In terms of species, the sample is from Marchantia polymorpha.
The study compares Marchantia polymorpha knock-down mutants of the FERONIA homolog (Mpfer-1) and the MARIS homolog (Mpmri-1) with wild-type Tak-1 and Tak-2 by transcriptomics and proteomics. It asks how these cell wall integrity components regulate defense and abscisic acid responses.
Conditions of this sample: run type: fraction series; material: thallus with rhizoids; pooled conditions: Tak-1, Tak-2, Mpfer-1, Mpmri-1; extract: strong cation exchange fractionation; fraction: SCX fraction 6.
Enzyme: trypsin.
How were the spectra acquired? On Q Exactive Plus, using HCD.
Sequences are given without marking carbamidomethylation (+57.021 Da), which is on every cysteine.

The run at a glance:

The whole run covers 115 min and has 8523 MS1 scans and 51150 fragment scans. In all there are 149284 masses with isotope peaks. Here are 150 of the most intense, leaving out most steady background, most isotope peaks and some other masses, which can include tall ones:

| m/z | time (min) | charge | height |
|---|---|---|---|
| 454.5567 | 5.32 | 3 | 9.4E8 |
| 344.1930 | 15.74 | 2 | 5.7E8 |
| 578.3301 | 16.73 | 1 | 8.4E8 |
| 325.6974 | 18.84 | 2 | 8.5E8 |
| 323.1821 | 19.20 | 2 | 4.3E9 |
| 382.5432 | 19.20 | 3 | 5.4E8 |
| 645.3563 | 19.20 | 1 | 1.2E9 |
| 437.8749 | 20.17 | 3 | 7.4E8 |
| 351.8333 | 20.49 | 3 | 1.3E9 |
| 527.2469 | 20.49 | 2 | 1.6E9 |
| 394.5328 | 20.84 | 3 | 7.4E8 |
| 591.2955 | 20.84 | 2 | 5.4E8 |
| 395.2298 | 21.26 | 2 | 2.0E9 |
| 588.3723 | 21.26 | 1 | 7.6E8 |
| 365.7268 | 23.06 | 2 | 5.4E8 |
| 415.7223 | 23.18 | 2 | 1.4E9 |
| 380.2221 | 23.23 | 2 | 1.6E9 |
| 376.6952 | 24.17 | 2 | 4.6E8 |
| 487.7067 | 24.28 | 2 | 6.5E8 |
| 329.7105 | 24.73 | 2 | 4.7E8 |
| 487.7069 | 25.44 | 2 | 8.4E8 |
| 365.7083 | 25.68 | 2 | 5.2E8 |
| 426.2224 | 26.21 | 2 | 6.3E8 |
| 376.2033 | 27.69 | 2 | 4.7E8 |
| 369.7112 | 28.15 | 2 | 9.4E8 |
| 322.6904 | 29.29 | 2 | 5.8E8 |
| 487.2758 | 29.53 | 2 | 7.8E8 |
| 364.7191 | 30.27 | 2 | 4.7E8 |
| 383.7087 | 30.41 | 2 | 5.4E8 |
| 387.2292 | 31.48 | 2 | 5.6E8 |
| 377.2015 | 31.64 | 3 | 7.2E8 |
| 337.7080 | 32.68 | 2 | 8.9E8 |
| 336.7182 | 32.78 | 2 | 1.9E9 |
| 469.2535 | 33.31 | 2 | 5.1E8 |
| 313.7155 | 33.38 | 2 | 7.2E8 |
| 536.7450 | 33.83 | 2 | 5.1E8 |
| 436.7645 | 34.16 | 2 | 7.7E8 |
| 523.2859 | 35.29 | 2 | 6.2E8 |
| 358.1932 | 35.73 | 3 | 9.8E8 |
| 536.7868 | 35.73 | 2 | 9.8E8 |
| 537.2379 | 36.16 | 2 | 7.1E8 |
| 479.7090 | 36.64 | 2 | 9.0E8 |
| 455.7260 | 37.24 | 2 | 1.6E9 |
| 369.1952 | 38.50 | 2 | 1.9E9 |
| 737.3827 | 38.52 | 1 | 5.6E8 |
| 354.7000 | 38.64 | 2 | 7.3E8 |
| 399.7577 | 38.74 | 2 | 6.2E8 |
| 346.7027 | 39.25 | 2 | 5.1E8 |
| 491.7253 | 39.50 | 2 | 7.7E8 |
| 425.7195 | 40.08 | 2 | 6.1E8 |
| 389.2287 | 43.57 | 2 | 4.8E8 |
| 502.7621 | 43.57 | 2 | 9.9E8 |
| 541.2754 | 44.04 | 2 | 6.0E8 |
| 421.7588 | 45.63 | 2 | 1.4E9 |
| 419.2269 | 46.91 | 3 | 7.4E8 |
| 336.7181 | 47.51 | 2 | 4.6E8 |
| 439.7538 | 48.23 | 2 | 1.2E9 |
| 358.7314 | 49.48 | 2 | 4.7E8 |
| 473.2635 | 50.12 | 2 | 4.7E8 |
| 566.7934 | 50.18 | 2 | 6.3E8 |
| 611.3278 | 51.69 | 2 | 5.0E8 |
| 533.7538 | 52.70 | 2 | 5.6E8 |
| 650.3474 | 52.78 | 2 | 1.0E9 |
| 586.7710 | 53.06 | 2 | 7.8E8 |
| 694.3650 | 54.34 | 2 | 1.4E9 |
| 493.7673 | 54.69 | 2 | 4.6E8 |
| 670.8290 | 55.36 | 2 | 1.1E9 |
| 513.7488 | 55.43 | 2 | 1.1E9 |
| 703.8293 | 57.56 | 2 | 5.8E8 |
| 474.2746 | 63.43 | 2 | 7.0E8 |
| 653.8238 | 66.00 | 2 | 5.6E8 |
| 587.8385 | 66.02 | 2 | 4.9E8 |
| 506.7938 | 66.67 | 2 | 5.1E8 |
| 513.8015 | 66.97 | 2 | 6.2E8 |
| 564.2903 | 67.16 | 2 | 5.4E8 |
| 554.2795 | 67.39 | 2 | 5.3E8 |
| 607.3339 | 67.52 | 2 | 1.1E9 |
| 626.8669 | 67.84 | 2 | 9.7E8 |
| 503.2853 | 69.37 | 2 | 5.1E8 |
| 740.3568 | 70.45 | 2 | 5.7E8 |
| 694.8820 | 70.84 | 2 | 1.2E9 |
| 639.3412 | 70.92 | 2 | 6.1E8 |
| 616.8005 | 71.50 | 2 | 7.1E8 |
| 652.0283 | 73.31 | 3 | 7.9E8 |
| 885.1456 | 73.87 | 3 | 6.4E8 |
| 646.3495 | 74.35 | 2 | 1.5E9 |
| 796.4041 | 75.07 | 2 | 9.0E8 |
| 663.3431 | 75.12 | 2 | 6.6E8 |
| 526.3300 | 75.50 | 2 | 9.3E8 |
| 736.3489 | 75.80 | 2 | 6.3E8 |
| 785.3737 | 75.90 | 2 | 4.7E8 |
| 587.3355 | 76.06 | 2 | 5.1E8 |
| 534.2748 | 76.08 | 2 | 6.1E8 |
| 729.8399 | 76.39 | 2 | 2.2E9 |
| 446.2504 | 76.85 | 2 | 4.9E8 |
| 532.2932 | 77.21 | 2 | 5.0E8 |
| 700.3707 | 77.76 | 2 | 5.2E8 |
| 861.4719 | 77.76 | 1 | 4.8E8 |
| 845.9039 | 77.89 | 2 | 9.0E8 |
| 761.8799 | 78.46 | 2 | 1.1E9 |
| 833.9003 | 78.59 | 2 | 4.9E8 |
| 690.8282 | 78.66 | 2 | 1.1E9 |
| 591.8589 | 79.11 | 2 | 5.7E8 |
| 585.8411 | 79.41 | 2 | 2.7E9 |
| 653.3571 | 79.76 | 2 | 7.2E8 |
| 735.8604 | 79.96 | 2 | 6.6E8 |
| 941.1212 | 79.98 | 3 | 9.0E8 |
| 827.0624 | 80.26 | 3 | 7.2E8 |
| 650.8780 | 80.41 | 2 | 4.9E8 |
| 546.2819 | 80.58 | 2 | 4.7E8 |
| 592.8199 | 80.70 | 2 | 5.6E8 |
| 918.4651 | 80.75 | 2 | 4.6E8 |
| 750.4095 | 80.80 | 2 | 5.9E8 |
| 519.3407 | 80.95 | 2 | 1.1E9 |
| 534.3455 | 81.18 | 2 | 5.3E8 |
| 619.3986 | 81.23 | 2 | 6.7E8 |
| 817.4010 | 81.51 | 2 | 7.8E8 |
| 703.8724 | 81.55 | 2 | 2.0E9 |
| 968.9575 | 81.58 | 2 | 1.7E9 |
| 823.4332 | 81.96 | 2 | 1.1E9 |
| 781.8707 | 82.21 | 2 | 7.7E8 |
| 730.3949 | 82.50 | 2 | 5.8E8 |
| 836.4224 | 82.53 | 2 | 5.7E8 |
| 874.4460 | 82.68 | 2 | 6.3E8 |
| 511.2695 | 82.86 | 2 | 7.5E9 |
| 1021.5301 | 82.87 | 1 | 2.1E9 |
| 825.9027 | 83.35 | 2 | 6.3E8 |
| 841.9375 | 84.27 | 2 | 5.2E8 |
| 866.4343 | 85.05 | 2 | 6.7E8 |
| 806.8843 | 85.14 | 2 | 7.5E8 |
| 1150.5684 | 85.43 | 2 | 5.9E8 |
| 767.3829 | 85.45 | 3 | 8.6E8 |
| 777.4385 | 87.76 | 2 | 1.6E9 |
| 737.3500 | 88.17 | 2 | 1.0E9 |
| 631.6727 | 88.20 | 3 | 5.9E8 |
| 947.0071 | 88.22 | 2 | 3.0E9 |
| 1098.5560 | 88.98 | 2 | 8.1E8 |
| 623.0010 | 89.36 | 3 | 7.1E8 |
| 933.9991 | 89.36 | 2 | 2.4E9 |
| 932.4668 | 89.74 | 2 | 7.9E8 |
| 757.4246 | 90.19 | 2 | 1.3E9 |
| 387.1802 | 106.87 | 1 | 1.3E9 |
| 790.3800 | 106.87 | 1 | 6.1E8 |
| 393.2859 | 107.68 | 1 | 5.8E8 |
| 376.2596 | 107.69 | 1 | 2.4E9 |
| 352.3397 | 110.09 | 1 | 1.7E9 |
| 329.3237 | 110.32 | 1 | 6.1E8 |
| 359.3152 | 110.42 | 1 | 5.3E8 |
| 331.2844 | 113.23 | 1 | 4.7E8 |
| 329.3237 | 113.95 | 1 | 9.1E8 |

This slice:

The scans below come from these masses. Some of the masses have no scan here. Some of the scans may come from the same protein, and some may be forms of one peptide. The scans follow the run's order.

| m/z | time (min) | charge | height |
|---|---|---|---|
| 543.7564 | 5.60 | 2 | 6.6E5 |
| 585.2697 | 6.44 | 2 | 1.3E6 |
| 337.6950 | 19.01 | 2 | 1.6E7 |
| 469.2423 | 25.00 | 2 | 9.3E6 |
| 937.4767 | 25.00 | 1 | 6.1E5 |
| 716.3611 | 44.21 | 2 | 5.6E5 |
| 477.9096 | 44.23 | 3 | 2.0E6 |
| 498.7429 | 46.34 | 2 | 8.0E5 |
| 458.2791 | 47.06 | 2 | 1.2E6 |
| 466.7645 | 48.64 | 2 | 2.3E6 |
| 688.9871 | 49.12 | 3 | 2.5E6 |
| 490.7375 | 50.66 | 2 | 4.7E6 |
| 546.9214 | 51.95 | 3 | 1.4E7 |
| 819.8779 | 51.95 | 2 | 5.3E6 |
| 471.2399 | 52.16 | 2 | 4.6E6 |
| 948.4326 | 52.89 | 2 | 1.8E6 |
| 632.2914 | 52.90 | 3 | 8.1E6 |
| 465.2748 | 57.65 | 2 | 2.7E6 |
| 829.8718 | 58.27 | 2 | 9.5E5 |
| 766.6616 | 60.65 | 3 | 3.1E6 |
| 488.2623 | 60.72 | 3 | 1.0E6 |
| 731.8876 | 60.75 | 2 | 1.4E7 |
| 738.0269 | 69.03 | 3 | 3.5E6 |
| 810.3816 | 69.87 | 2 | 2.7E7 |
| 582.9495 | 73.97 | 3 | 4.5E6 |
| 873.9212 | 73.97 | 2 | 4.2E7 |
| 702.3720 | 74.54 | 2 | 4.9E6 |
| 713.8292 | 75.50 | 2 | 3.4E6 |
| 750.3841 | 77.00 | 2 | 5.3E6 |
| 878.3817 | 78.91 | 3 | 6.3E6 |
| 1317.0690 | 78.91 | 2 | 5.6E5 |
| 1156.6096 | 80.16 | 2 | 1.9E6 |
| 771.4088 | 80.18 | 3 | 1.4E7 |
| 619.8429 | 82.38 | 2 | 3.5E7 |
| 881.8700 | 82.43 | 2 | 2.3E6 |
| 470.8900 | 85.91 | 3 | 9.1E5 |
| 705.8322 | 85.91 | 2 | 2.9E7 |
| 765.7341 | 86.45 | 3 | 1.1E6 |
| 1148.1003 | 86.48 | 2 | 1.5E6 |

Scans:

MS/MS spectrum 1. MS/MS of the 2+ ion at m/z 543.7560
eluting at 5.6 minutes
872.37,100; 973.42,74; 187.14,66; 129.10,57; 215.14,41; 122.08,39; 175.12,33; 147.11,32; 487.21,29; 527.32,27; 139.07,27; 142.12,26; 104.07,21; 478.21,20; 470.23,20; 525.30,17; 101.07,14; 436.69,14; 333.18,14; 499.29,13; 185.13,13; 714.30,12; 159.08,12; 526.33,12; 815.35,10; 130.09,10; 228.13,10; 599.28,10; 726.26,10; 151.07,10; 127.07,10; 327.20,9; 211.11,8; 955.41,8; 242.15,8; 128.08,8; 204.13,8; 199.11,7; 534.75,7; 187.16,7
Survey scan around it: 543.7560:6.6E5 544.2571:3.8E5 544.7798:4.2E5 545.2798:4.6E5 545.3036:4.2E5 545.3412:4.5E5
Sequence: ITGTDEHGEK (confidence 99%)
From: methionine--tRNA ligase (AXG93_4022s1150, A0A176W0G5)
Peak labels: y8 (872.37), y9 (973.42), a2 (187.14), y1-H2O (129.10), b2 (215.14), y1 (147.11), y9²⁺ (487.21), y9-H2O²⁺ (478.21), y4 (470.23), y8²⁺ (436.69), y3 (333.18), y6 (714.30), TG internal (159.08), y7 (815.35), y1-NH3 (130.09), y5 (599.28), y9-H2O (955.41), precursor-H2O²⁺ (534.75)

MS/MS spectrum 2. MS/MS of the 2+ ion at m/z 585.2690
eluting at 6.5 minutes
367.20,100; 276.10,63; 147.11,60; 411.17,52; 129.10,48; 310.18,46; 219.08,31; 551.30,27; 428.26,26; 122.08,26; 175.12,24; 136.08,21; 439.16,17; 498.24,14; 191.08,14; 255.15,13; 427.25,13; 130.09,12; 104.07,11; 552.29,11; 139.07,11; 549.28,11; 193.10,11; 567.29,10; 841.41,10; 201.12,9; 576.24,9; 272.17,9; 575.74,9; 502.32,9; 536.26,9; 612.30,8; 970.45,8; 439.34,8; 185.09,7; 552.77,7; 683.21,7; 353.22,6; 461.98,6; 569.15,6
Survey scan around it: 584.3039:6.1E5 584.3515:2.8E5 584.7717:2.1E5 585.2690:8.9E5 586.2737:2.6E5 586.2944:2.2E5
Sequence: unassigned

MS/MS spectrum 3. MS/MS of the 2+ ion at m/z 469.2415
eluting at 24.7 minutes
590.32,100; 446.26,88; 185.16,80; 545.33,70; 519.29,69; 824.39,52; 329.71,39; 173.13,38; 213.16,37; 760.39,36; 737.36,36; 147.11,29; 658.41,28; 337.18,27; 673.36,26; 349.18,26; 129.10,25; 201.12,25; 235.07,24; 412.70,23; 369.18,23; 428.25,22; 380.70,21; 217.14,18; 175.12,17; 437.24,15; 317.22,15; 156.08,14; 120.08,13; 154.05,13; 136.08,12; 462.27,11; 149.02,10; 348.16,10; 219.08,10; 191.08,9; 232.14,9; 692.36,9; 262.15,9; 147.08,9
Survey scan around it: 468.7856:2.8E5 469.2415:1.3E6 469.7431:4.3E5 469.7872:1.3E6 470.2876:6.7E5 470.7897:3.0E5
Sequence: ISM(ox)AGLSSR (confidence 99%)
From: Aspartate aminotransferase (AXG93_1593s1780, A0A176WMD2)
Peak labels: y6 (590.32), y5 (519.29), y8 (824.39), a2 (173.13), y8-CH4SO (760.39), y7 (737.36), y7-CH4SO²⁺ (337.18), y7-CH4SO (673.36), y3 (349.18), b2 (201.12), y8²⁺ (412.70), y7²⁺ (369.18), y8-CH4SO²⁺ (380.70), y1 (175.12), precursor-CH4SO²⁺ (437.24), y4 (462.27), b3 (348.16), y2 (262.15)

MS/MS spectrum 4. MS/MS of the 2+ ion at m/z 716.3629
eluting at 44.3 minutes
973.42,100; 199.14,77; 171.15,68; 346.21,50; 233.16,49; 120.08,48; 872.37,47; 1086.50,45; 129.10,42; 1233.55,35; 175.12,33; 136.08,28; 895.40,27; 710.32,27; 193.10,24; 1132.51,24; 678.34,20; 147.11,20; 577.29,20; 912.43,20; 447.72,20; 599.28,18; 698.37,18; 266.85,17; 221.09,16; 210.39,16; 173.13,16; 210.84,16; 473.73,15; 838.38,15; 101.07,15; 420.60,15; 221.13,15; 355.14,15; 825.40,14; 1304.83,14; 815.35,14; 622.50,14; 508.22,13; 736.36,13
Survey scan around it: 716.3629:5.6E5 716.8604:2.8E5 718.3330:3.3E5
Compared with scan 1, this peptide measures about 345.21 Da heavier. The peaks in common include that scan's y1, y5, y7, y8 and y9.
Sequence: VVFITGTDEHGEK (confidence 99%)
From: methionine--tRNA ligase (AXG93_4022s1150, A0A176W0G5)
Peak labels: y9 (973.42), b2 (199.14), a2 (171.15), b3 (346.21), Imm-F (120.08), y8 (872.37), y10 (1086.50), y1-H2O (129.10), y1 (147.11), y5 (599.28), y7 (815.35)

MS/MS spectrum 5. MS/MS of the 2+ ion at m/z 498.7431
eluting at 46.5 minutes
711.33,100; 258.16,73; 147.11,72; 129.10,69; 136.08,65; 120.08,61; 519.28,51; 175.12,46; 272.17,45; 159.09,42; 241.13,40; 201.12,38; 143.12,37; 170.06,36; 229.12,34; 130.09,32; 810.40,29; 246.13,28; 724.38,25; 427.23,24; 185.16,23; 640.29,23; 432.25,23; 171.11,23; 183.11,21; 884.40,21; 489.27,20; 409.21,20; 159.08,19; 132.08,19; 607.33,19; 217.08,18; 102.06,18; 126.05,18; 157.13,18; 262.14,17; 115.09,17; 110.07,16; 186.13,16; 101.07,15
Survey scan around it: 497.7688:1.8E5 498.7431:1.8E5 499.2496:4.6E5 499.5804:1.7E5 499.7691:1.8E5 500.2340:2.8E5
Sequence: WVASGSFDK (confidence 99%)
From: NLE domain-containing protein (MARPO_0082s0085, A0A2R6WK73)
Peak labels: y7 (711.33), a2 (258.16), y1 (147.11), y1-H2O (129.10), Imm-F (120.08), Imm-W (159.09), y1-NH3 (130.09), y8 (810.40), y6 (640.29), y3 (409.21), y2 (262.14)

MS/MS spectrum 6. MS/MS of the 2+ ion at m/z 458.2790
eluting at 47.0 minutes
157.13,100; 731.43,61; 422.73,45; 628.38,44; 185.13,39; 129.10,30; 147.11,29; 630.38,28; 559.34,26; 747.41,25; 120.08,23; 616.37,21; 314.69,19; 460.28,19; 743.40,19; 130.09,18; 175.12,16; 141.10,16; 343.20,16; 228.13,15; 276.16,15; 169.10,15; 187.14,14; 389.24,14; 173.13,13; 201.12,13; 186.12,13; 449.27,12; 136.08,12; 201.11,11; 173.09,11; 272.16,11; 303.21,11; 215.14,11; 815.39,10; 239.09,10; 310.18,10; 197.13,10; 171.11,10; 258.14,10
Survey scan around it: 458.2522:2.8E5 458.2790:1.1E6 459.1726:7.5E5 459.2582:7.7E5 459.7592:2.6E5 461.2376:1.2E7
Sequence: ALTAVAIEK (confidence 99%)
From: C2H2-type domain-containing protein (AXG93_1440s1350, A0A176W225)
Peak labels: a2 (157.13), y7 (731.43), b2 (185.13), y1-H2O (129.10), y1 (147.11), y6 (630.38), y5 (559.34), y4 (460.28), y1-NH3 (130.09), TAVA internal (343.20), y2 (276.16), LT-CO internal (187.14), y3 (389.24), precursor-H2O²⁺ (449.27), TA internal (173.09), TAV internal (272.16), LT internal (215.14), LT-H2O internal (197.13), AV internal (171.11), y2-H2O (258.14)

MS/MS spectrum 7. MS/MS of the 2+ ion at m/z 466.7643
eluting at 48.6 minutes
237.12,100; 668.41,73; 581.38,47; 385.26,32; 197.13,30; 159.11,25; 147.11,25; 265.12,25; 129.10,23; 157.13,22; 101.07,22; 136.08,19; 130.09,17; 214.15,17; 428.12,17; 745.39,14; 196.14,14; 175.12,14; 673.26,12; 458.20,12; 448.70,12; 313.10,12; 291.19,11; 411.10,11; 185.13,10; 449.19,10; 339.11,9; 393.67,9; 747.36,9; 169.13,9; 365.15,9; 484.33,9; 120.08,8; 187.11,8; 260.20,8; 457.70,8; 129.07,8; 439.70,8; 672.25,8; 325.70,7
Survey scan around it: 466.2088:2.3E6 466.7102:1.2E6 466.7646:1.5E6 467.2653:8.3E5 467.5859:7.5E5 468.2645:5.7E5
Sequence: TYSPVPIR (confidence 99%)
From: BRISC and BRCA1-A complex member 2 (AXG93_815s1050, A0A176W053)
Peak labels: a2 (237.12), y6 (668.41), y5 (581.38), y3 (385.26), PV internal (197.13), b2 (265.12), Imm-Y (136.08), y1 (175.12), y5²⁺ (291.19), PV-CO internal (169.13), y4 (484.33), y6-H2O²⁺ (325.70)

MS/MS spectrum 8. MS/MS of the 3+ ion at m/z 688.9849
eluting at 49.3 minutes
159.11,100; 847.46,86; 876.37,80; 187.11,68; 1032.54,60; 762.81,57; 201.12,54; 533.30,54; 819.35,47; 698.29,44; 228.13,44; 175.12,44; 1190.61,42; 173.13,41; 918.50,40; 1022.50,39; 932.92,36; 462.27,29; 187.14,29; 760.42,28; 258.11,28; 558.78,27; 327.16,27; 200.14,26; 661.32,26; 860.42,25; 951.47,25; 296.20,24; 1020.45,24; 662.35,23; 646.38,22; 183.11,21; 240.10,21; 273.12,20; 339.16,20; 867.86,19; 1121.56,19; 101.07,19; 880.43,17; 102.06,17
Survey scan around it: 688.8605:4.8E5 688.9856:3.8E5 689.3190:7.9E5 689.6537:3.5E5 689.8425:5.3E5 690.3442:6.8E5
Sequence: VTINLECTNCAQNDEKR (confidence 99%)
From: Large ribosomal subunit protein bL33c (rpl33, A0A2Z6DT71)
Peak labels: y14²⁺ (876.37), y12²⁺ (762.81), b2 (201.12), y13²⁺ (819.35), y11²⁺ (698.29), y1 (175.12), a2 (173.13), y15²⁺ (932.92), y5 (661.32), y7 (860.42), b3-H2O (296.20), y8 (1020.45), b2-H2O (183.11), y14-NH3²⁺ (867.86), Imm-Q (101.07), Imm-E (102.06)
Probable co-eluting peptide: SVSANASNIASTVR, charge 2, m/z 688.86; its peaks: b2 (187.11), y4 (462.27), y5 (533.30), y6 (646.38), y7 (760.42), y8 (847.46), y9 (918.50), y10 (1032.54), y12 (1190.61)

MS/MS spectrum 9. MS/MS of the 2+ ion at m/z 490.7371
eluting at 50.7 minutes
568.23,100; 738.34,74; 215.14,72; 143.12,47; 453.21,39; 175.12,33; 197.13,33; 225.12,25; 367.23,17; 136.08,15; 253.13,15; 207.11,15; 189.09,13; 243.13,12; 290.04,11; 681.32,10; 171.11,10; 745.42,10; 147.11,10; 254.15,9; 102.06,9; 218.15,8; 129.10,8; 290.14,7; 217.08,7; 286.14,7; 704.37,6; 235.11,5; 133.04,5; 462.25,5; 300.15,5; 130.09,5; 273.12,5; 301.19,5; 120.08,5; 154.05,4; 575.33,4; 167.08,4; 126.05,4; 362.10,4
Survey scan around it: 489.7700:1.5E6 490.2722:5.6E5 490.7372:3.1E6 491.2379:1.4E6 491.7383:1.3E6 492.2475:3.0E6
Sequence: ELGIDYDR (confidence 99%)
From: methionine--tRNA ligase (AXG93_4022s1150, A0A176W0G5)
Peak labels: y4 (568.23), y6 (738.34), a2 (215.14), LG-CO internal (143.12), y3 (453.21), y1 (175.12), b2-H2O (225.12), Imm-Y (136.08), b2 (243.13), y5 (681.32), LG internal (171.11), a1 (102.06), y2 (290.14), GID internal (286.14), b3 (300.15), y2-NH3 (273.12)

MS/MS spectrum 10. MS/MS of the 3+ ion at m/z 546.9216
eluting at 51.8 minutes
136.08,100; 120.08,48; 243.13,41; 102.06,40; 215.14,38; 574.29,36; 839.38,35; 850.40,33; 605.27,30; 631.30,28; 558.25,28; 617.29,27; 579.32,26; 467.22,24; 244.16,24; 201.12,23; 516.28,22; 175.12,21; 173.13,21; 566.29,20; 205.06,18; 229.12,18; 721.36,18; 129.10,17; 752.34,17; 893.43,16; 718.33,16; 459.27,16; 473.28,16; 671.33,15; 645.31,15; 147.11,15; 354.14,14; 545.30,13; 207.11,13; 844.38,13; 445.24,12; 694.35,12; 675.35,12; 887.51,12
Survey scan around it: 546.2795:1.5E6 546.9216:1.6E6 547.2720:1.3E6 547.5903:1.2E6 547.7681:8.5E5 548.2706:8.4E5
Sequence: NKDAELESFEEAEK (confidence 90%)
From: Calreticulin (AXG93_2024s1070, A0A176VM46)
Peak labels: Imm-F (120.08), Imm-E (102.06), y7 (839.38), y5 (605.27), b5 (558.25), y1-H2O (129.10), y6 (752.34), b6 (671.33), y1 (147.11)
Probable co-eluting peptide: DTHLVYDYDASNPK, charge 3, m/z 546.59; its peaks: y2 (244.16), b3 (354.14), y4 (445.24), b4 (467.22), y5 (516.28), b5 (566.29), y6 (631.30), b7 (844.38)

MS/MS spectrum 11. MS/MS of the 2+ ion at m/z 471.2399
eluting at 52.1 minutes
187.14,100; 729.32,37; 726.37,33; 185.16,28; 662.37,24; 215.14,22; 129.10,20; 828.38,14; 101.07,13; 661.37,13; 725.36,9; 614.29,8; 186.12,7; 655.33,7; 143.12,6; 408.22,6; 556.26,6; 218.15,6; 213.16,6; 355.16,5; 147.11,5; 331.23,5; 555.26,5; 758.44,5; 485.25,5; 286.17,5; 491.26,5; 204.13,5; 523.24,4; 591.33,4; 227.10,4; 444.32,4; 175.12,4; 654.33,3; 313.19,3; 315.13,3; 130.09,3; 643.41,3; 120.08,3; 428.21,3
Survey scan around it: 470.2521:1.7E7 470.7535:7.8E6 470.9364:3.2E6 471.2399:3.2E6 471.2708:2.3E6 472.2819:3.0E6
Sequence: IVDEFYR (confidence 98%)
From: methionine--tRNA ligase (AXG93_4022s1150, A0A176W0G5)
Peak labels: y5 (729.32), a2 (185.16), y6 (828.38), y4 (614.29), b2 (213.16), y3 (485.25), y1 (175.12), Imm-F (120.08)

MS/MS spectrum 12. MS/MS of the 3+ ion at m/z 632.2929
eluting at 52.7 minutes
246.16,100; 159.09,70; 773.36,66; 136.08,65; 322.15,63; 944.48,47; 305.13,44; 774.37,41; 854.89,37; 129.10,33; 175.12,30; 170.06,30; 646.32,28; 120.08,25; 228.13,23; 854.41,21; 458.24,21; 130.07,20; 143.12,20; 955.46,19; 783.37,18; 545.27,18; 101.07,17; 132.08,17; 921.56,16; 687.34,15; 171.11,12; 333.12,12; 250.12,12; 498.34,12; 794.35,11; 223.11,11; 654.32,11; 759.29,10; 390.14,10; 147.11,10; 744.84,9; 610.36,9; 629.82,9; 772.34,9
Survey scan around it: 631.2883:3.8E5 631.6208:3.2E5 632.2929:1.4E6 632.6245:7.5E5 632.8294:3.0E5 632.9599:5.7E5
Sequence: WYGDDADKGIQTSPDAR (confidence 99%)
From: Calreticulin (AXG93_2024s1070, A0A176VM46)
Peak labels: y2 (246.16), Imm-W (159.09), y15²⁺ (773.36), Imm-Y (136.08), a2 (322.15), y9 (944.48), y7 (774.37), y16²⁺ (854.89), y1 (175.12), y6 (646.32), y4 (458.24), GI-CO internal (143.12), y5 (545.27), Imm-Q (101.07), y13²⁺ (687.34), GI internal (171.11), y14²⁺ (744.84), y12²⁺ (629.82)

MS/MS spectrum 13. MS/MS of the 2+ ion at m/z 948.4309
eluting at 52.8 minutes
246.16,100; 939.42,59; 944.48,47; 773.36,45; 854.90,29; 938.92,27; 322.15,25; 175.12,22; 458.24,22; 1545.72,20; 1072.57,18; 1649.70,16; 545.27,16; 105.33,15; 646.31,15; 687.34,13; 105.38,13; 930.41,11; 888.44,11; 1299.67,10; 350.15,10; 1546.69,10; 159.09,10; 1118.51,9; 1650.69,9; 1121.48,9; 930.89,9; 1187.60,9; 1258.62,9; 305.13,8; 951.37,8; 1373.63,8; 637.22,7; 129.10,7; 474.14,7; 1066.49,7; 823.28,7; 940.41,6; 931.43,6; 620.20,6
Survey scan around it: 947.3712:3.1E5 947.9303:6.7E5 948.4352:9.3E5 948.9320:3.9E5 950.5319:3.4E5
Sequence: WYGDDADKGIQTSPDAR isolated at M+1 (confidence 99%)
From: Calreticulin (AXG93_2024s1070, A0A176VM46)
Peak labels: y2 (246.16), precursor-NH3²⁺ (939.42), y9 (944.48), y15²⁺ (773.36), y16²⁺ (854.90), precursor-H2O²⁺ (938.92), a2 (322.15), y1 (175.12), y4 (458.24), y15 (1545.72), y10 (1072.57), b15 (1649.70), y5 (545.27), y6 (646.31), y13²⁺ (687.34), b2 (350.15), Imm-W (159.09), b10 (1121.48), y11 (1187.60), y12 (1258.62), b8 (951.37), b5 (637.22), b7 (823.28)

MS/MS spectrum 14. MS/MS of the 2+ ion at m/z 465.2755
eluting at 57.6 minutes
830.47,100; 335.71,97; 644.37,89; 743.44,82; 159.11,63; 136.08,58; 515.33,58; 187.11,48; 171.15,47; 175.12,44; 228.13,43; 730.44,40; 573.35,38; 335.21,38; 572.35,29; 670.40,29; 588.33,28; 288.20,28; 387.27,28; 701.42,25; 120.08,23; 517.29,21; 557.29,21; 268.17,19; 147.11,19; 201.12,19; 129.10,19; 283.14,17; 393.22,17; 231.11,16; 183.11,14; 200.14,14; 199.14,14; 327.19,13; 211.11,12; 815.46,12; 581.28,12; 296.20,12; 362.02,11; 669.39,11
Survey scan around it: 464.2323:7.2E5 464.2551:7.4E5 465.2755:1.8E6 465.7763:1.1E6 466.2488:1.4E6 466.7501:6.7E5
Sequence: VSVEQVLR (confidence 99%)
From: NLE domain-containing protein (MARPO_0082s0085, A0A2R6WK73)
Peak labels: y7 (830.47), y5 (644.37), y6 (743.44), a2 (159.11), y4 (515.33), b2 (187.11), y1 (175.12), QV internal (228.13), y2 (288.20), y3 (387.27), b3-H2O (268.17), QV-CO internal (200.14)

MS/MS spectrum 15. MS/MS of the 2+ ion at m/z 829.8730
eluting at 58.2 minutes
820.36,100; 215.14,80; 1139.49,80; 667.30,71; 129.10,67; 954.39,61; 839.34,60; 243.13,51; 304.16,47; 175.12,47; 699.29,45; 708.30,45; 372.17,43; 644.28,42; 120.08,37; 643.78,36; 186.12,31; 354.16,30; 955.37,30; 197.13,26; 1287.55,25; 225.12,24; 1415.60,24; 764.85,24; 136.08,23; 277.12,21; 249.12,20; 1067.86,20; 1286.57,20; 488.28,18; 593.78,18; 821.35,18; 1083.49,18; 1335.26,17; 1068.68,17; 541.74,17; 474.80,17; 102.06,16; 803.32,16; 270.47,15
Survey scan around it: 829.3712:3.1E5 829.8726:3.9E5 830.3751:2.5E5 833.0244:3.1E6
Sequence: EIEFGKDGDFSEER isolated at M+1 (confidence 99%)
From: methionine--tRNA ligase (AXG93_4022s1150, A0A176W0G5)
Peak labels: precursor-H2O²⁺ (820.36), a2 (215.14), y10 (1139.49), y5 (667.30), y7 (839.34), b2 (243.13), y2 (304.16), y1 (175.12), y12-H2O²⁺ (699.29), y12²⁺ (708.30), b3 (372.17), y11²⁺ M+1 (644.28), Imm-F (120.08), y11²⁺ (643.78), GK internal (186.12), b3-H2O (354.16), b2-H2O (225.12), y12 (1415.60), y13²⁺ (764.85), EF internal (277.12), EF-CO internal (249.12), y11 (1286.57), y9²⁺ (541.74), a1 (102.06)

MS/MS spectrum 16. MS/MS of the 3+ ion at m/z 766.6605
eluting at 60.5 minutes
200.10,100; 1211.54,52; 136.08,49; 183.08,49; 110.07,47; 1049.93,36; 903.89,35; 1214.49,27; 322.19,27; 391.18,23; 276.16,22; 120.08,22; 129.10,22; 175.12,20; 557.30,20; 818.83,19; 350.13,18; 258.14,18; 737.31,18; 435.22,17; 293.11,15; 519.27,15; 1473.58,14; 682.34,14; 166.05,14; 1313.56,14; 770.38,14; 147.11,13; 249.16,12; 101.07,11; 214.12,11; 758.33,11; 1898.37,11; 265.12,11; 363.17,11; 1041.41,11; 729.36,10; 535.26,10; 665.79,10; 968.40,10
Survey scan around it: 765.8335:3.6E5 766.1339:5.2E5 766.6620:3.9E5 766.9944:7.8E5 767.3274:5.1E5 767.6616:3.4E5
Sequence: AQYEGLYCVNCEEYKDEK (confidence 99%)
From: methionine--tRNA ligase (AXG93_4022s1150, A0A176W0G5)
Peak labels: b2 (200.10), Imm-Y (136.08), b2-NH3 (183.08), y16²⁺ (1049.93), y14²⁺ (903.89), y9 (1214.49), y3 (391.18), y2 (276.16), y1-H2O (129.10), y12²⁺ (818.83), YEG internal (350.13), y2-H2O (258.14), y11²⁺ (737.31), YE internal (293.11), y4 (519.27), y11 (1473.58), y5 (682.34), y10 (1313.56), y1 (147.11), Imm-Q (101.07), VN internal (214.12), YE-CO internal (265.12), b3 (363.17), y16-NH3²⁺ (1041.41), y15²⁺ (968.40)

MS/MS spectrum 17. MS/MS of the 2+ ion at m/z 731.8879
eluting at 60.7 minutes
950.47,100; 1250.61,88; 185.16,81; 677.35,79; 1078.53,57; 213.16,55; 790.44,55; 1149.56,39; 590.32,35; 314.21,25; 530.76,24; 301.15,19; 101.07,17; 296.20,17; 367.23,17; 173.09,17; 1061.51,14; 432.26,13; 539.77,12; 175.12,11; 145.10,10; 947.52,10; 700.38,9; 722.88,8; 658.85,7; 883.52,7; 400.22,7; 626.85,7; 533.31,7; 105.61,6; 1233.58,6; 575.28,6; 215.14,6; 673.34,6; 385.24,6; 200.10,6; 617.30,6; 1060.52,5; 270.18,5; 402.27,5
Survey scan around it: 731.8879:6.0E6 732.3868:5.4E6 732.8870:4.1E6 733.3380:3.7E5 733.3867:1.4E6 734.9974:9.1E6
Sequence: VITAQCLSGTGSLR (confidence 99%)
From: Aspartate aminotransferase (AXG93_1593s1780, A0A176WMD2)
Peak labels: y9 (950.47), y12 (1250.61), a2 (185.16), y7 (677.35), y10 (1078.53), b2 (213.16), y8 (790.44), y11 (1149.56), y6 (590.32), b3 (314.21), y10-H2O²⁺ (530.76), TAQ internal (301.15), Imm-Q (101.07), b3-H2O (296.20), b4-H2O (367.23), TA internal (173.09), y10-NH3 (1061.51), y4 (432.26), y10²⁺ (539.77), y1 (175.12), TA-CO internal (145.10), precursor-H2O²⁺ (722.88), y5 (533.31), y12-NH3 (1233.58), y11²⁺ (575.28), IT internal (215.14), b4 (385.24), AQ internal (200.10), y12-NH3²⁺ (617.30), y10-H2O (1060.52)

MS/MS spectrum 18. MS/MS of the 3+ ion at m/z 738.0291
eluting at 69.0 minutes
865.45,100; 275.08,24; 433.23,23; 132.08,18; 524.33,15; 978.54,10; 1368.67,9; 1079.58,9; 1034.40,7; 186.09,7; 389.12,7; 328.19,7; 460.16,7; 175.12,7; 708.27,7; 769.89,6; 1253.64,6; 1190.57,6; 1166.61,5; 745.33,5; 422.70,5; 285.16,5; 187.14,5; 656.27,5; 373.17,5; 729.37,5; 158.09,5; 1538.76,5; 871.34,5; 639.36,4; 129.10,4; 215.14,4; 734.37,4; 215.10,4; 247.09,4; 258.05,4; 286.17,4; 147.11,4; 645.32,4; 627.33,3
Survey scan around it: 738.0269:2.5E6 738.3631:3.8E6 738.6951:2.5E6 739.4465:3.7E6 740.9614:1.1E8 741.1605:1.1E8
Sequence: NCNATIAVDSSTIPEDHIVR (confidence 99%)
From: methionine--tRNA ligase (AXG93_4022s1150, A0A176W0G5)
Peak labels: y7 (865.45), b2 (275.08), y7²⁺ (433.23), y4 (524.33), y8 (978.54), y12 (1368.67), y9 (1079.58), NA internal (186.09), b3 (389.12), b4 (460.16), y1 (175.12), y14²⁺ (769.89), y11 (1253.64), y10 (1166.61), b7 (745.33), TI-CO internal (187.14), b6-H2O (656.27), AVDS internal (373.17), y1-NH3 (158.09), y5 (639.36), TI internal (215.14), y13²⁺ (734.37), VD internal (215.10), a2 (247.09), b2-NH3 (258.05), ATI internal (286.17), y11²⁺ (627.33)

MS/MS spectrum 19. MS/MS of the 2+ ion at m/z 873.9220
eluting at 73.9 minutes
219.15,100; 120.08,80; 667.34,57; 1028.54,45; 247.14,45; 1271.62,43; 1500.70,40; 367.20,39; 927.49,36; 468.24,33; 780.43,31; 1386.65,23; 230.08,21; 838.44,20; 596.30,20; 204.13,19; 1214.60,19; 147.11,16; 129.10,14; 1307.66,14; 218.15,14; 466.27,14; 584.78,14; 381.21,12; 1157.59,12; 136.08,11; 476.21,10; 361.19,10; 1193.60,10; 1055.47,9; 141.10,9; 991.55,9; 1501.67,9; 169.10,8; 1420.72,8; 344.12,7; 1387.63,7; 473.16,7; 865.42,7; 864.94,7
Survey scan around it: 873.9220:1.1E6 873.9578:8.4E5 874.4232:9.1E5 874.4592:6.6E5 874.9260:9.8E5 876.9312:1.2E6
Sequence: FVNDGGETFIAQSYAK (confidence 99%)
From: Aspartate aminotransferase (AXG93_1593s1780, A0A176WMD2)
Peak labels: a2 (219.15), Imm-F (120.08), y6 (667.34), y9 (1028.54), b2 (247.14), y12 (1271.62), y14 (1500.70), y8 (927.49), y4 (468.24), y7 (780.43), y13 (1386.65), ND internal (230.08), y5 (596.30), y11 (1214.60), y1 (147.11), y1-H2O (129.10), y2 (218.15), y3 (381.21), y10 (1157.59), Imm-Y (136.08), b4 (476.21), b3 (361.19), NDGG internal (344.12)

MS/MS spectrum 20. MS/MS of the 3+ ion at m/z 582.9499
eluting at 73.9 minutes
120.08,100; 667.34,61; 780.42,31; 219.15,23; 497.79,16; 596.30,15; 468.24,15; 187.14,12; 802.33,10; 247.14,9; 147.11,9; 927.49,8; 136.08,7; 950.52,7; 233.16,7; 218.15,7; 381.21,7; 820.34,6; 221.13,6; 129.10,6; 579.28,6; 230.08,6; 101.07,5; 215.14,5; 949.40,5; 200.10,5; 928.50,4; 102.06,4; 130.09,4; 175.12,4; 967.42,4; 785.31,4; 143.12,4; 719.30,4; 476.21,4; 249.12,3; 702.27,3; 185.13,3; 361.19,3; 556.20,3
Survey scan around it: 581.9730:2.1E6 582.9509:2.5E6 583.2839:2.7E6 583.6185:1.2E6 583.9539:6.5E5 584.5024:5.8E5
Same neutral mass as scan 19, in a different charge state and at about the same time. The peaks in common include scan 19's y1, y2, y3, y4, y5, y6, y7 and y8.
Sequence: FVNDGGETFIAQSYAK (confidence 99%)
From: Aspartate aminotransferase (AXG93_1593s1780, A0A176WMD2)
Peak labels: Imm-F (120.08), y6 (667.34), y7 (780.42), a2 (219.15), y5 (596.30), y4 (468.24), b8-H2O (802.33), b2 (247.14), y1 (147.11), y8 (927.49), Imm-Y (136.08), y2 (218.15), y3 (381.21), b8 (820.34), TF-CO internal (221.13), y1-H2O (129.10), y5-NH3 (579.28), ND internal (230.08), Imm-Q (101.07), b9-H2O (949.40), AQ internal (200.10), Imm-E (102.06), y1-NH3 (130.09), b9 (967.42), b7 (719.30), b4 (476.21), TF internal (249.12), b7-NH3 (702.27), IA internal (185.13), b3 (361.19)

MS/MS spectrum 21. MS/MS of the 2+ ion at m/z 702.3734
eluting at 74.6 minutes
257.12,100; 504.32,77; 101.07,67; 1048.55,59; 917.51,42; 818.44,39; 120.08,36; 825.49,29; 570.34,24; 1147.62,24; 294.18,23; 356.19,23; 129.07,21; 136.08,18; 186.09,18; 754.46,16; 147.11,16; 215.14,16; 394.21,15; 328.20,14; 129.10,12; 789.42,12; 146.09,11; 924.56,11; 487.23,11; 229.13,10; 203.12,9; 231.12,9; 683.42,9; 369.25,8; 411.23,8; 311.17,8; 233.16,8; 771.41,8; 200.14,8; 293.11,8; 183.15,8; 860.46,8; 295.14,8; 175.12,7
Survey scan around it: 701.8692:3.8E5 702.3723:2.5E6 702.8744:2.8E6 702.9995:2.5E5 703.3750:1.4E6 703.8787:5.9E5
Sequence: AGQVMVDAQPIFK (confidence 99%)
From: methionine--tRNA ligase (AXG93_4022s1150, A0A176W0G5)
Peak labels: b3 (257.12), y4 (504.32), a2 (101.07), y9 (1048.55), y8 (917.51), y7 (818.44), Imm-F (120.08), y10 (1147.62), y2 (294.18), b4 (356.19), b2 (129.07), GQ internal (186.09), y1 (147.11), a4 (328.20), y1-H2O (129.10), b5 (487.23), a3 (229.13), VM-CO internal (203.12), VM internal (231.12)

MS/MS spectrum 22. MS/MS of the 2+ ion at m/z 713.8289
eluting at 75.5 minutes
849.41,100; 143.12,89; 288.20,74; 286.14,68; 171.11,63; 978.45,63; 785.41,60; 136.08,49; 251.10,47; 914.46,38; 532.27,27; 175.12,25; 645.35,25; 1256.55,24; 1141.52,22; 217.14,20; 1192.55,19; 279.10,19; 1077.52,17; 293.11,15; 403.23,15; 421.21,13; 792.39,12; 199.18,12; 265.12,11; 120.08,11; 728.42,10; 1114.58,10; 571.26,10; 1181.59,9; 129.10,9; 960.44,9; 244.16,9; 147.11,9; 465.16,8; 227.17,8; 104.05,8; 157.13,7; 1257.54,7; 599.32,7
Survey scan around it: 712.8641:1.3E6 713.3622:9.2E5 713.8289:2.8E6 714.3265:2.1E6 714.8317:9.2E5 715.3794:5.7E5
Sequence: GLDYEGM(ox)IEDLR (confidence 99%)
From: Aspartate aminotransferase (AXG93_1593s1780, A0A176WMD2)
Peak labels: y7 (849.41), a2 (143.12), y2 (288.20), b3 (286.14), b2 (171.11), y8 (978.45), y7-CH4SO (785.41), Imm-Y (136.08), DY-CO internal (251.10), y8-CH4SO (914.46), y4 (532.27), y1 (175.12), y5 (645.35), y10 (1256.55), y9 (1141.52), y10-CH4SO (1192.55), DY internal (279.10), y9-CH4SO (1077.52), YE internal (293.11), y3 (403.23), y6 (792.39), YE-CO internal (265.12), y9²⁺ (571.26), y8-H2O (960.44), DYEG internal (465.16), Imm-M (104.05)

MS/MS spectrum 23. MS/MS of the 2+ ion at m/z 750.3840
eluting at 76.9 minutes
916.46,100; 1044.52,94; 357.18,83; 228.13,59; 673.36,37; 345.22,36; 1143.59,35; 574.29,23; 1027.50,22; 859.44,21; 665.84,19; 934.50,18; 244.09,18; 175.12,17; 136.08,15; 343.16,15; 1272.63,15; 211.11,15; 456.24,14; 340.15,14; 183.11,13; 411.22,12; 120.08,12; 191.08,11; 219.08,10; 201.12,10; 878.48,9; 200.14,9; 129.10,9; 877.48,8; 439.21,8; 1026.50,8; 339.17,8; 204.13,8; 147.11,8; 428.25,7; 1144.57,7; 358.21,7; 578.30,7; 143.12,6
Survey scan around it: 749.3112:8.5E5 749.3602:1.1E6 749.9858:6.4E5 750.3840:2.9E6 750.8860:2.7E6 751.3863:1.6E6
Sequence: LNEVQGWVNDGLR (confidence 99%)
From: methionine--tRNA ligase (AXG93_4022s1150, A0A176W0G5)
Peak labels: y8 (916.46), y9 (1044.52), b3 (357.18), b2 (228.13), y6 (673.36), y3 (345.22), y10 (1143.59), y5 (574.29), y9-NH3 (1027.50), y7 (859.44), NE internal (244.09), y1 (175.12), NEV internal (343.16), y11 (1272.63), b2-NH3 (211.11), b4 (456.24), b3-NH3 (340.15), a2 (200.14), b4-NH3 (439.21), y9-H2O (1026.50), b3-H2O (339.17), a4 (428.25)

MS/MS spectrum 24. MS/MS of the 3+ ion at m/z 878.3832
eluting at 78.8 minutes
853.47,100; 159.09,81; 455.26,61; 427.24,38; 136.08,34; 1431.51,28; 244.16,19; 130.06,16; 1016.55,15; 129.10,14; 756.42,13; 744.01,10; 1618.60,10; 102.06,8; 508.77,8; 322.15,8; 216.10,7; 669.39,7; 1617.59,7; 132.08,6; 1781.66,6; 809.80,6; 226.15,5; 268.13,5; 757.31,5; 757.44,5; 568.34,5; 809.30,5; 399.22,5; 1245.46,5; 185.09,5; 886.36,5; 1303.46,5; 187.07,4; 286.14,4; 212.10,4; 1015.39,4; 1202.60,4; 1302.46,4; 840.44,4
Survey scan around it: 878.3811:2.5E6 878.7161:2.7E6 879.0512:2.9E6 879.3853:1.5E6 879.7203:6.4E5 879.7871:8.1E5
Sequence: KPDDWDEEDDGEWYPSTIPNPK (confidence 99%)
From: Calreticulin (AXG93_2024s1070, A0A176VM46)
Peak labels: y8 (853.47), Imm-W (159.09), y4 (455.26), y8²⁺ (427.24), Imm-Y (136.08), b12 (1431.51), y2 (244.16), y9 (1016.55), y1-H2O (129.10), y7 (756.42), b13 M+1 (1618.60), Imm-E (102.06), y9²⁺ (508.77), y6 (669.39), b13 (1617.59), b13²⁺ M+1 (809.80), b2 (226.15), PST-H2O internal (268.13), b6 (757.31), y5 (568.34), b13²⁺ (809.30), PSTI internal (399.22), b10 (1245.46), PS internal (185.09), b7 (886.36), b11 M+1 (1303.46), GE internal (187.07), PST internal (286.14), PN internal (212.10), b8 (1015.39), y10 (1202.60), b11 (1302.46)

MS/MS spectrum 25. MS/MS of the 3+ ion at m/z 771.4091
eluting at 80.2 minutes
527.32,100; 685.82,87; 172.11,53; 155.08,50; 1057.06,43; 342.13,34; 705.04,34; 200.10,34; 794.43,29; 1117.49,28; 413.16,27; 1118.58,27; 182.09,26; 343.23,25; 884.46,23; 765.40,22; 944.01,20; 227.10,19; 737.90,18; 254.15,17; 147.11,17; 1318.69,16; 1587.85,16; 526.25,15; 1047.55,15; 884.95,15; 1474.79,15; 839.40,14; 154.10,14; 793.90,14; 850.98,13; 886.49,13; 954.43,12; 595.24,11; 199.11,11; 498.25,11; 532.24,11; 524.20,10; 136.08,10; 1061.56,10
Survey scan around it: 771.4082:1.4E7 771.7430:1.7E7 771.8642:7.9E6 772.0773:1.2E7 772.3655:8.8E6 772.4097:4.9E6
Sequence: QAPEDAILGVTVAYNKDPSPVK (confidence 99%)
From: Aspartate aminotransferase (AXG93_1593s1780, A0A176WMD2)
Peak labels: y5 (527.32), a2 (172.11), y20²⁺ (1057.06), PED internal (342.13), y20³⁺ (705.04), b2 (200.10), y15²⁺ (794.43), APED internal (413.16), y10 (1118.58), b2-H2O (182.09), y3 (343.23), precursor-H2O³⁺ (765.40), y18²⁺ (944.01), PE internal (227.10), y14²⁺ (737.90), y1 (147.11), y12 (1318.69), y15 (1587.85), PEDAI internal (526.25), y9 (1047.55), b17-NH3²⁺ (884.95), y14 (1474.79), y16²⁺ (850.98), y17²⁺ (886.49), b6-NH3 (595.24), PE-CO internal (199.11), b5-NH3 (524.20), Imm-Y (136.08)

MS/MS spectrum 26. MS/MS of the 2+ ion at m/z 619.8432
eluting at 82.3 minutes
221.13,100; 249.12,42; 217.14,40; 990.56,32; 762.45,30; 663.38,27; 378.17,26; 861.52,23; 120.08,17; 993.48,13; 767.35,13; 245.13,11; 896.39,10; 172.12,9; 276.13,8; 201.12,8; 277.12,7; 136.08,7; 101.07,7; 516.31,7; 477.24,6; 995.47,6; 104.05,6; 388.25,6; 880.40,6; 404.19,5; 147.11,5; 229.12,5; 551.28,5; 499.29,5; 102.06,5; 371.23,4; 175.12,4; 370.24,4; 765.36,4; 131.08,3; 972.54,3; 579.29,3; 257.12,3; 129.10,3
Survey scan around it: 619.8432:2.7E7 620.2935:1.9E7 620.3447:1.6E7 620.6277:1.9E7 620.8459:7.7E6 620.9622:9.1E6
Sequence: TFEVVFQQLK (confidence 99%)
From: Triosephosphate isomerase (AXG93_1154s1870, A0A176WT02)
Peak labels: a2 (221.13), b2 (249.12), y8 (990.56), y6 (762.45), y5 (663.38), b3 (378.17), y7 (861.52), Imm-F (120.08), FQ internal (276.13), EV-CO internal (201.12), FE internal (277.12), Imm-Q (101.07), y4 (516.31), b4 (477.24), y3 (388.25), FQQ internal (404.19), y1 (147.11), EV internal (229.12), y4-NH3 (499.29), Imm-E (102.06), y3-NH3 (371.23), y3-H2O (370.24), QQ internal (257.12), y1-H2O (129.10)
Probable co-eluting peptide: SAENSLYVVEGMQFER, charge 3, m/z 620.29; its peaks: y1 (175.12), y4 (579.29), y6 (767.35), y7 (896.39), y8 (995.47)

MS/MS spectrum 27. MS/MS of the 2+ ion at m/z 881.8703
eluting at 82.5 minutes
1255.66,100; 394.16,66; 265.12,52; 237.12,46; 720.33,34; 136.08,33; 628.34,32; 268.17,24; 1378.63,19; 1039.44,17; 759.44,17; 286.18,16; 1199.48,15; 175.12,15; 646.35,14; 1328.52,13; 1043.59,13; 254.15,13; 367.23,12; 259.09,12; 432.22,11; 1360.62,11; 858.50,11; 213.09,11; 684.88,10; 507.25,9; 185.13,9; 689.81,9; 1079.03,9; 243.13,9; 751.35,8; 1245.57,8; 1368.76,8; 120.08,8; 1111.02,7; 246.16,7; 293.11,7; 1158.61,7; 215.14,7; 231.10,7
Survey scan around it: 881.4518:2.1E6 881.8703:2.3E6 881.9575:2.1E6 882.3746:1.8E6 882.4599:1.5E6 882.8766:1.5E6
Sequence: LSAYECGFDPFDDAR (confidence 90%)
From: NADH-ubiquinone oxidoreductase chain 3 (ND3, P26847)
Peak labels: y6 (720.33), Imm-Y (136.08), y9 (1039.44), y10 (1199.48), y1 (175.12), y11 (1328.52), b3-H2O (254.15), Imm-F (120.08), y2 (246.16)
Probable co-eluting peptide: TYELPDGQVITIGAER, charge 2, m/z 881.45; its peaks: b2 (265.12), b3 (394.16), y4 (432.22), b4 (507.25), y6 (646.35), y7 (759.44), y8 (858.50), y11 (1158.61), y12 (1255.66)

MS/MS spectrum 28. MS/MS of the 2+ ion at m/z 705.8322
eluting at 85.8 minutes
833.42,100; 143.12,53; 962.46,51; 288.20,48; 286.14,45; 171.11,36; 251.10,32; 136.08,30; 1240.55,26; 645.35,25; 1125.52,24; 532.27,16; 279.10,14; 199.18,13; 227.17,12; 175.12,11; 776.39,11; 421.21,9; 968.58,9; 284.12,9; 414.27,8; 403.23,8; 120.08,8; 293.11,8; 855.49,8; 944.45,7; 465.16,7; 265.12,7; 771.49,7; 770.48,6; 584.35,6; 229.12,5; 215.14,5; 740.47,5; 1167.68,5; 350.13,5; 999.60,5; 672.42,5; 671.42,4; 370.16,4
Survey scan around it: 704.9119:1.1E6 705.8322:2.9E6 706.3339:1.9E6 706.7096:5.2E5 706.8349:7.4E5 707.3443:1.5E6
Against scan 22, the neutral mass is about 15.99 Da lighter. Shared peaks include that scan's b2, b3, y1, y2, y3, y4 and y5. Moved by the same mass: scan 22's y6 to 776.39, y7 to 833.42, y8 to 962.46, y9 to 1125.52, y10 to 1240.55.
Sequence: GLDYEGMIEDLR (confidence 99%)
From: Aspartate aminotransferase (AXG93_1593s1780, A0A176WMD2)
Peak labels: y7 (833.42), a2 (143.12), y8 (962.46), y2 (288.20), b3 (286.14), b2 (171.11), DY-CO internal (251.10), Imm-Y (136.08), y10 (1240.55), y5 (645.35), y9 (1125.52), y4 (532.27), DY internal (279.10), y1 (175.12), y6 (776.39), y3 (403.23), YE internal (293.11), y8-H2O (944.45), DYEG internal (465.16), YE-CO internal (265.12), LD internal (229.12), YEG internal (350.13)

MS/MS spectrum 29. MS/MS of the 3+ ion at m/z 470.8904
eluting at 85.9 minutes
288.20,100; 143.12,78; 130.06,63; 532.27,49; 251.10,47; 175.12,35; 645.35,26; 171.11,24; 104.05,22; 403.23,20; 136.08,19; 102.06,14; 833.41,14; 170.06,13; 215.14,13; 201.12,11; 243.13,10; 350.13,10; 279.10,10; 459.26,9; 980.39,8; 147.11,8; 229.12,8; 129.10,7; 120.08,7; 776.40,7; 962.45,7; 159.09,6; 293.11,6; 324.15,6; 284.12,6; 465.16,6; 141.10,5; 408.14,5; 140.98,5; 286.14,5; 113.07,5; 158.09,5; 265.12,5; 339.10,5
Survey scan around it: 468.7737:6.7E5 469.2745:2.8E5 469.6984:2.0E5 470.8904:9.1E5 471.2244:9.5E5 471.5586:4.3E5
Same neutral mass as scan 28, in a different charge state and at about the same time. Recurring here: scan 28's y1, y2, y3, y4, y5, y6, y7 and y8.
Sequence: GLDYEGMIEDLR (confidence 99%)
From: Aspartate aminotransferase (AXG93_1593s1780, A0A176WMD2)
Peak labels: y2 (288.20), a2 (143.12), y4 (532.27), DY-CO internal (251.10), y1 (175.12), y5 (645.35), b2 (171.11), Imm-M (104.05), y3 (403.23), Imm-Y (136.08), Imm-E (102.06), y7 (833.41), IE-CO internal (215.14), LD-CO internal (201.12), IE internal (243.13), YEG internal (350.13), DY internal (279.10), LD internal (229.12), y6 (776.40), y8 (962.45), DYEG internal (465.16), DYE internal (408.14), b3 (286.14), y1-NH3 (158.09)

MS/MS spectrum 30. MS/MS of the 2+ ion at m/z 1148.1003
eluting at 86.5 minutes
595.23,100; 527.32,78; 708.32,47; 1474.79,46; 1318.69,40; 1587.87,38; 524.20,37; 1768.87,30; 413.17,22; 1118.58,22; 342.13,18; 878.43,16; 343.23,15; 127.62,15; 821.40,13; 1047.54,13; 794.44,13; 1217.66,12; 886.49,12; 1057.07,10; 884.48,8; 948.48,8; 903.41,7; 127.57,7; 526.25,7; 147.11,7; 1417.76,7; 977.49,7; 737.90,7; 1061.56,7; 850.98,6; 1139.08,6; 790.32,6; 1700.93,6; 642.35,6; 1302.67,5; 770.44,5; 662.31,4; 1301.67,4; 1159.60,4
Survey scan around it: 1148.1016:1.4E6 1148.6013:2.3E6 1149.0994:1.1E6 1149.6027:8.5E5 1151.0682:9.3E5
Compared with scan 25, the neutral mass is about 17.02 Da lighter. The peaks in common include that scan's y12, y14, y14²⁺, y15, y15²⁺, y16²⁺, y17²⁺ and y20²⁺.
Sequence: (pyro)-QAPEDAILGVTVAYNKDPSPVK (confidence 99%)
From: Aspartate aminotransferase (AXG93_1593s1780, A0A176WMD2)
Peak labels: b6 (595.23), y5 (527.32), b7 (708.32), y14 (1474.79), y12 (1318.69), y15 (1587.87), b5 (524.20), b17 (1768.87), APED internal (413.17), y10 (1118.58), PED internal (342.13), b9 (878.43), y3 (343.23), b8 (821.40), y9 (1047.54), y15²⁺ (794.44), y11 (1217.66), y17²⁺ (886.49), y20²⁺ (1057.07), y8 (884.48), PEDAI internal (526.25), y1 (147.11), y13 (1417.76), b10 (977.49), y14²⁺ (737.90), y16²⁺ (850.98), precursor-H2O²⁺ (1139.08), y16 (1700.93), y6 (642.35), y12-NH3 M+1 (1302.67), y7 (770.44), y12-NH3 (1301.67), b12-H2O (1159.60)

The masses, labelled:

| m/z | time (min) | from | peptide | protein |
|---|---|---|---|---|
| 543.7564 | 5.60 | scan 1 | ITGTDEHGEK | methionine--tRNA ligase (A0A176W0G5) |
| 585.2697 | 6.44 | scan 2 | no label | - |
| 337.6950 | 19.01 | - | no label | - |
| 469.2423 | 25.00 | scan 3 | ISM(ox)AGLSSR | Aspartate aminotransferase (A0A176WMD2) |
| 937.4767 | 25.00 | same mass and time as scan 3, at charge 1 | ISM(ox)AGLSSR | Aspartate aminotransferase (A0A176WMD2) |
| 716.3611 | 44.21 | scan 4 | VVFITGTDEHGEK | methionine--tRNA ligase (A0A176W0G5) |
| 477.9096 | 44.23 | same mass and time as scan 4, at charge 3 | VVFITGTDEHGEK | methionine--tRNA ligase (A0A176W0G5) |
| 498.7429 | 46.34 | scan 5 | WVASGSFDK | NLE domain-containing protein (A0A2R6WK73) |
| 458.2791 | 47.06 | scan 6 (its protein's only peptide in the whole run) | ALTAVAIEK | C2H2-type domain-containing protein (A0A176W225) (rests on one peptide) |
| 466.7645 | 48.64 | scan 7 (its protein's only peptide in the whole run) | TYSPVPIR | BRISC and BRCA1-A complex member 2 (A0A176W053) (rests on one peptide) |
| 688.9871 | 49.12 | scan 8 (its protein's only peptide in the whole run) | VTINLECTNCAQNDEKR | rpl33 (rests on one peptide) |
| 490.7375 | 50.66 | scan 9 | ELGIDYDR | methionine--tRNA ligase (A0A176W0G5) |
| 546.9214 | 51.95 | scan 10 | NKDAELESFEEAEK | Calreticulin (A0A176VM46) |
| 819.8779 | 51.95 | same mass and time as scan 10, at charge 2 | NKDAELESFEEAEK | Calreticulin (A0A176VM46) |
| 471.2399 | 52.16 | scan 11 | IVDEFYR | methionine--tRNA ligase (A0A176W0G5) |
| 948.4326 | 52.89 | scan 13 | WYGDDADKGIQTSPDAR isolated at M+1 | Calreticulin (A0A176VM46) |
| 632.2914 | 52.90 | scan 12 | WYGDDADKGIQTSPDAR | Calreticulin (A0A176VM46) |
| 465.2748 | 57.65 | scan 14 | VSVEQVLR | NLE domain-containing protein (A0A2R6WK73) |
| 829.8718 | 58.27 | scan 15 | EIEFGKDGDFSEER isolated at M+1 | methionine--tRNA ligase (A0A176W0G5) |
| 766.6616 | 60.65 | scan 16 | AQYEGLYCVNCEEYKDEK | methionine--tRNA ligase (A0A176W0G5) |
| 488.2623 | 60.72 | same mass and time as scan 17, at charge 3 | VITAQCLSGTGSLR | Aspartate aminotransferase (A0A176WMD2) |
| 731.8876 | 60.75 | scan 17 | VITAQCLSGTGSLR | Aspartate aminotransferase (A0A176WMD2) |
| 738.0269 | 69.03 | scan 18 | NCNATIAVDSSTIPEDHIVR | methionine--tRNA ligase (A0A176W0G5) |
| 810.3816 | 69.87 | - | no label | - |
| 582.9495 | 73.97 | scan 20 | FVNDGGETFIAQSYAK | Aspartate aminotransferase (A0A176WMD2) |
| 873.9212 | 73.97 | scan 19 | FVNDGGETFIAQSYAK | Aspartate aminotransferase (A0A176WMD2) |
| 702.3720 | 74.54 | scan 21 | AGQVMVDAQPIFK | methionine--tRNA ligase (A0A176W0G5) |
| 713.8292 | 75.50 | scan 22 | GLDYEGM(ox)IEDLR | Aspartate aminotransferase (A0A176WMD2) |
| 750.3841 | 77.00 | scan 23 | LNEVQGWVNDGLR | methionine--tRNA ligase (A0A176W0G5) |
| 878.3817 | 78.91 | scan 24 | KPDDWDEEDDGEWYPSTIPNPK | Calreticulin (A0A176VM46) |
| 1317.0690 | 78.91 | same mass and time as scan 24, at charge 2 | KPDDWDEEDDGEWYPSTIPNPK | Calreticulin (A0A176VM46) |
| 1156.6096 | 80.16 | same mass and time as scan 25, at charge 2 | QAPEDAILGVTVAYNKDPSPVK | Aspartate aminotransferase (A0A176WMD2) |
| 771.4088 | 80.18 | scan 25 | QAPEDAILGVTVAYNKDPSPVK | Aspartate aminotransferase (A0A176WMD2) |
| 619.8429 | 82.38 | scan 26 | TFEVVFQQLK | Triosephosphate isomerase (A0A176WT02) |
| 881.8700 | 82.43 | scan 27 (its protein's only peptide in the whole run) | LSAYECGFDPFDDAR | ND3 (rests on one peptide) |
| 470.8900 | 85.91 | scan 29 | GLDYEGMIEDLR | Aspartate aminotransferase (A0A176WMD2) |
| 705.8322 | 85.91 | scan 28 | GLDYEGMIEDLR | Aspartate aminotransferase (A0A176WMD2) |
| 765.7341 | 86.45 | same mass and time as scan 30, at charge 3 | (pyro)-QAPEDAILGVTVAYNKDPSPVK | Aspartate aminotransferase (A0A176WMD2) |
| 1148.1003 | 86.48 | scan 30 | (pyro)-QAPEDAILGVTVAYNKDPSPVK | Aspartate aminotransferase (A0A176WMD2) |

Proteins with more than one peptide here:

- Scans 1, 4, 9, 11, 15, 16, 18, 21 and 23: 9 peptides of methionine--tRNA ligase (AXG93_4022s1150, A0A176W0G5). These scans cover residues 185-197, 226-233, 245-251, 262-279, 330-342, 472-485, 512-531 and 642-654 of its 692 residues.
- Scans 3, 17, 19, 20, 22, 25, 28, 29 and 30: 5 peptides of Aspartate aminotransferase (AXG93_1593s1780, A0A176WMD2). These scans cover residues 121-142, 210-223, 272-283, 349-364 and 493-501 of its 519 residues.
- Scans 5 and 14: 2 peptides of NLE domain-containing protein (MARPO_0082s0085, A0A2R6WK73). These scans cover residues 77-84 and 375-383 of its 474 residues.
- Scans 10, 12, 13 and 24: 3 peptides of Calreticulin (AXG93_2024s1070, A0A176VM46). These scans cover residues 117-133, 311-332 and 412-425 of its 513 residues.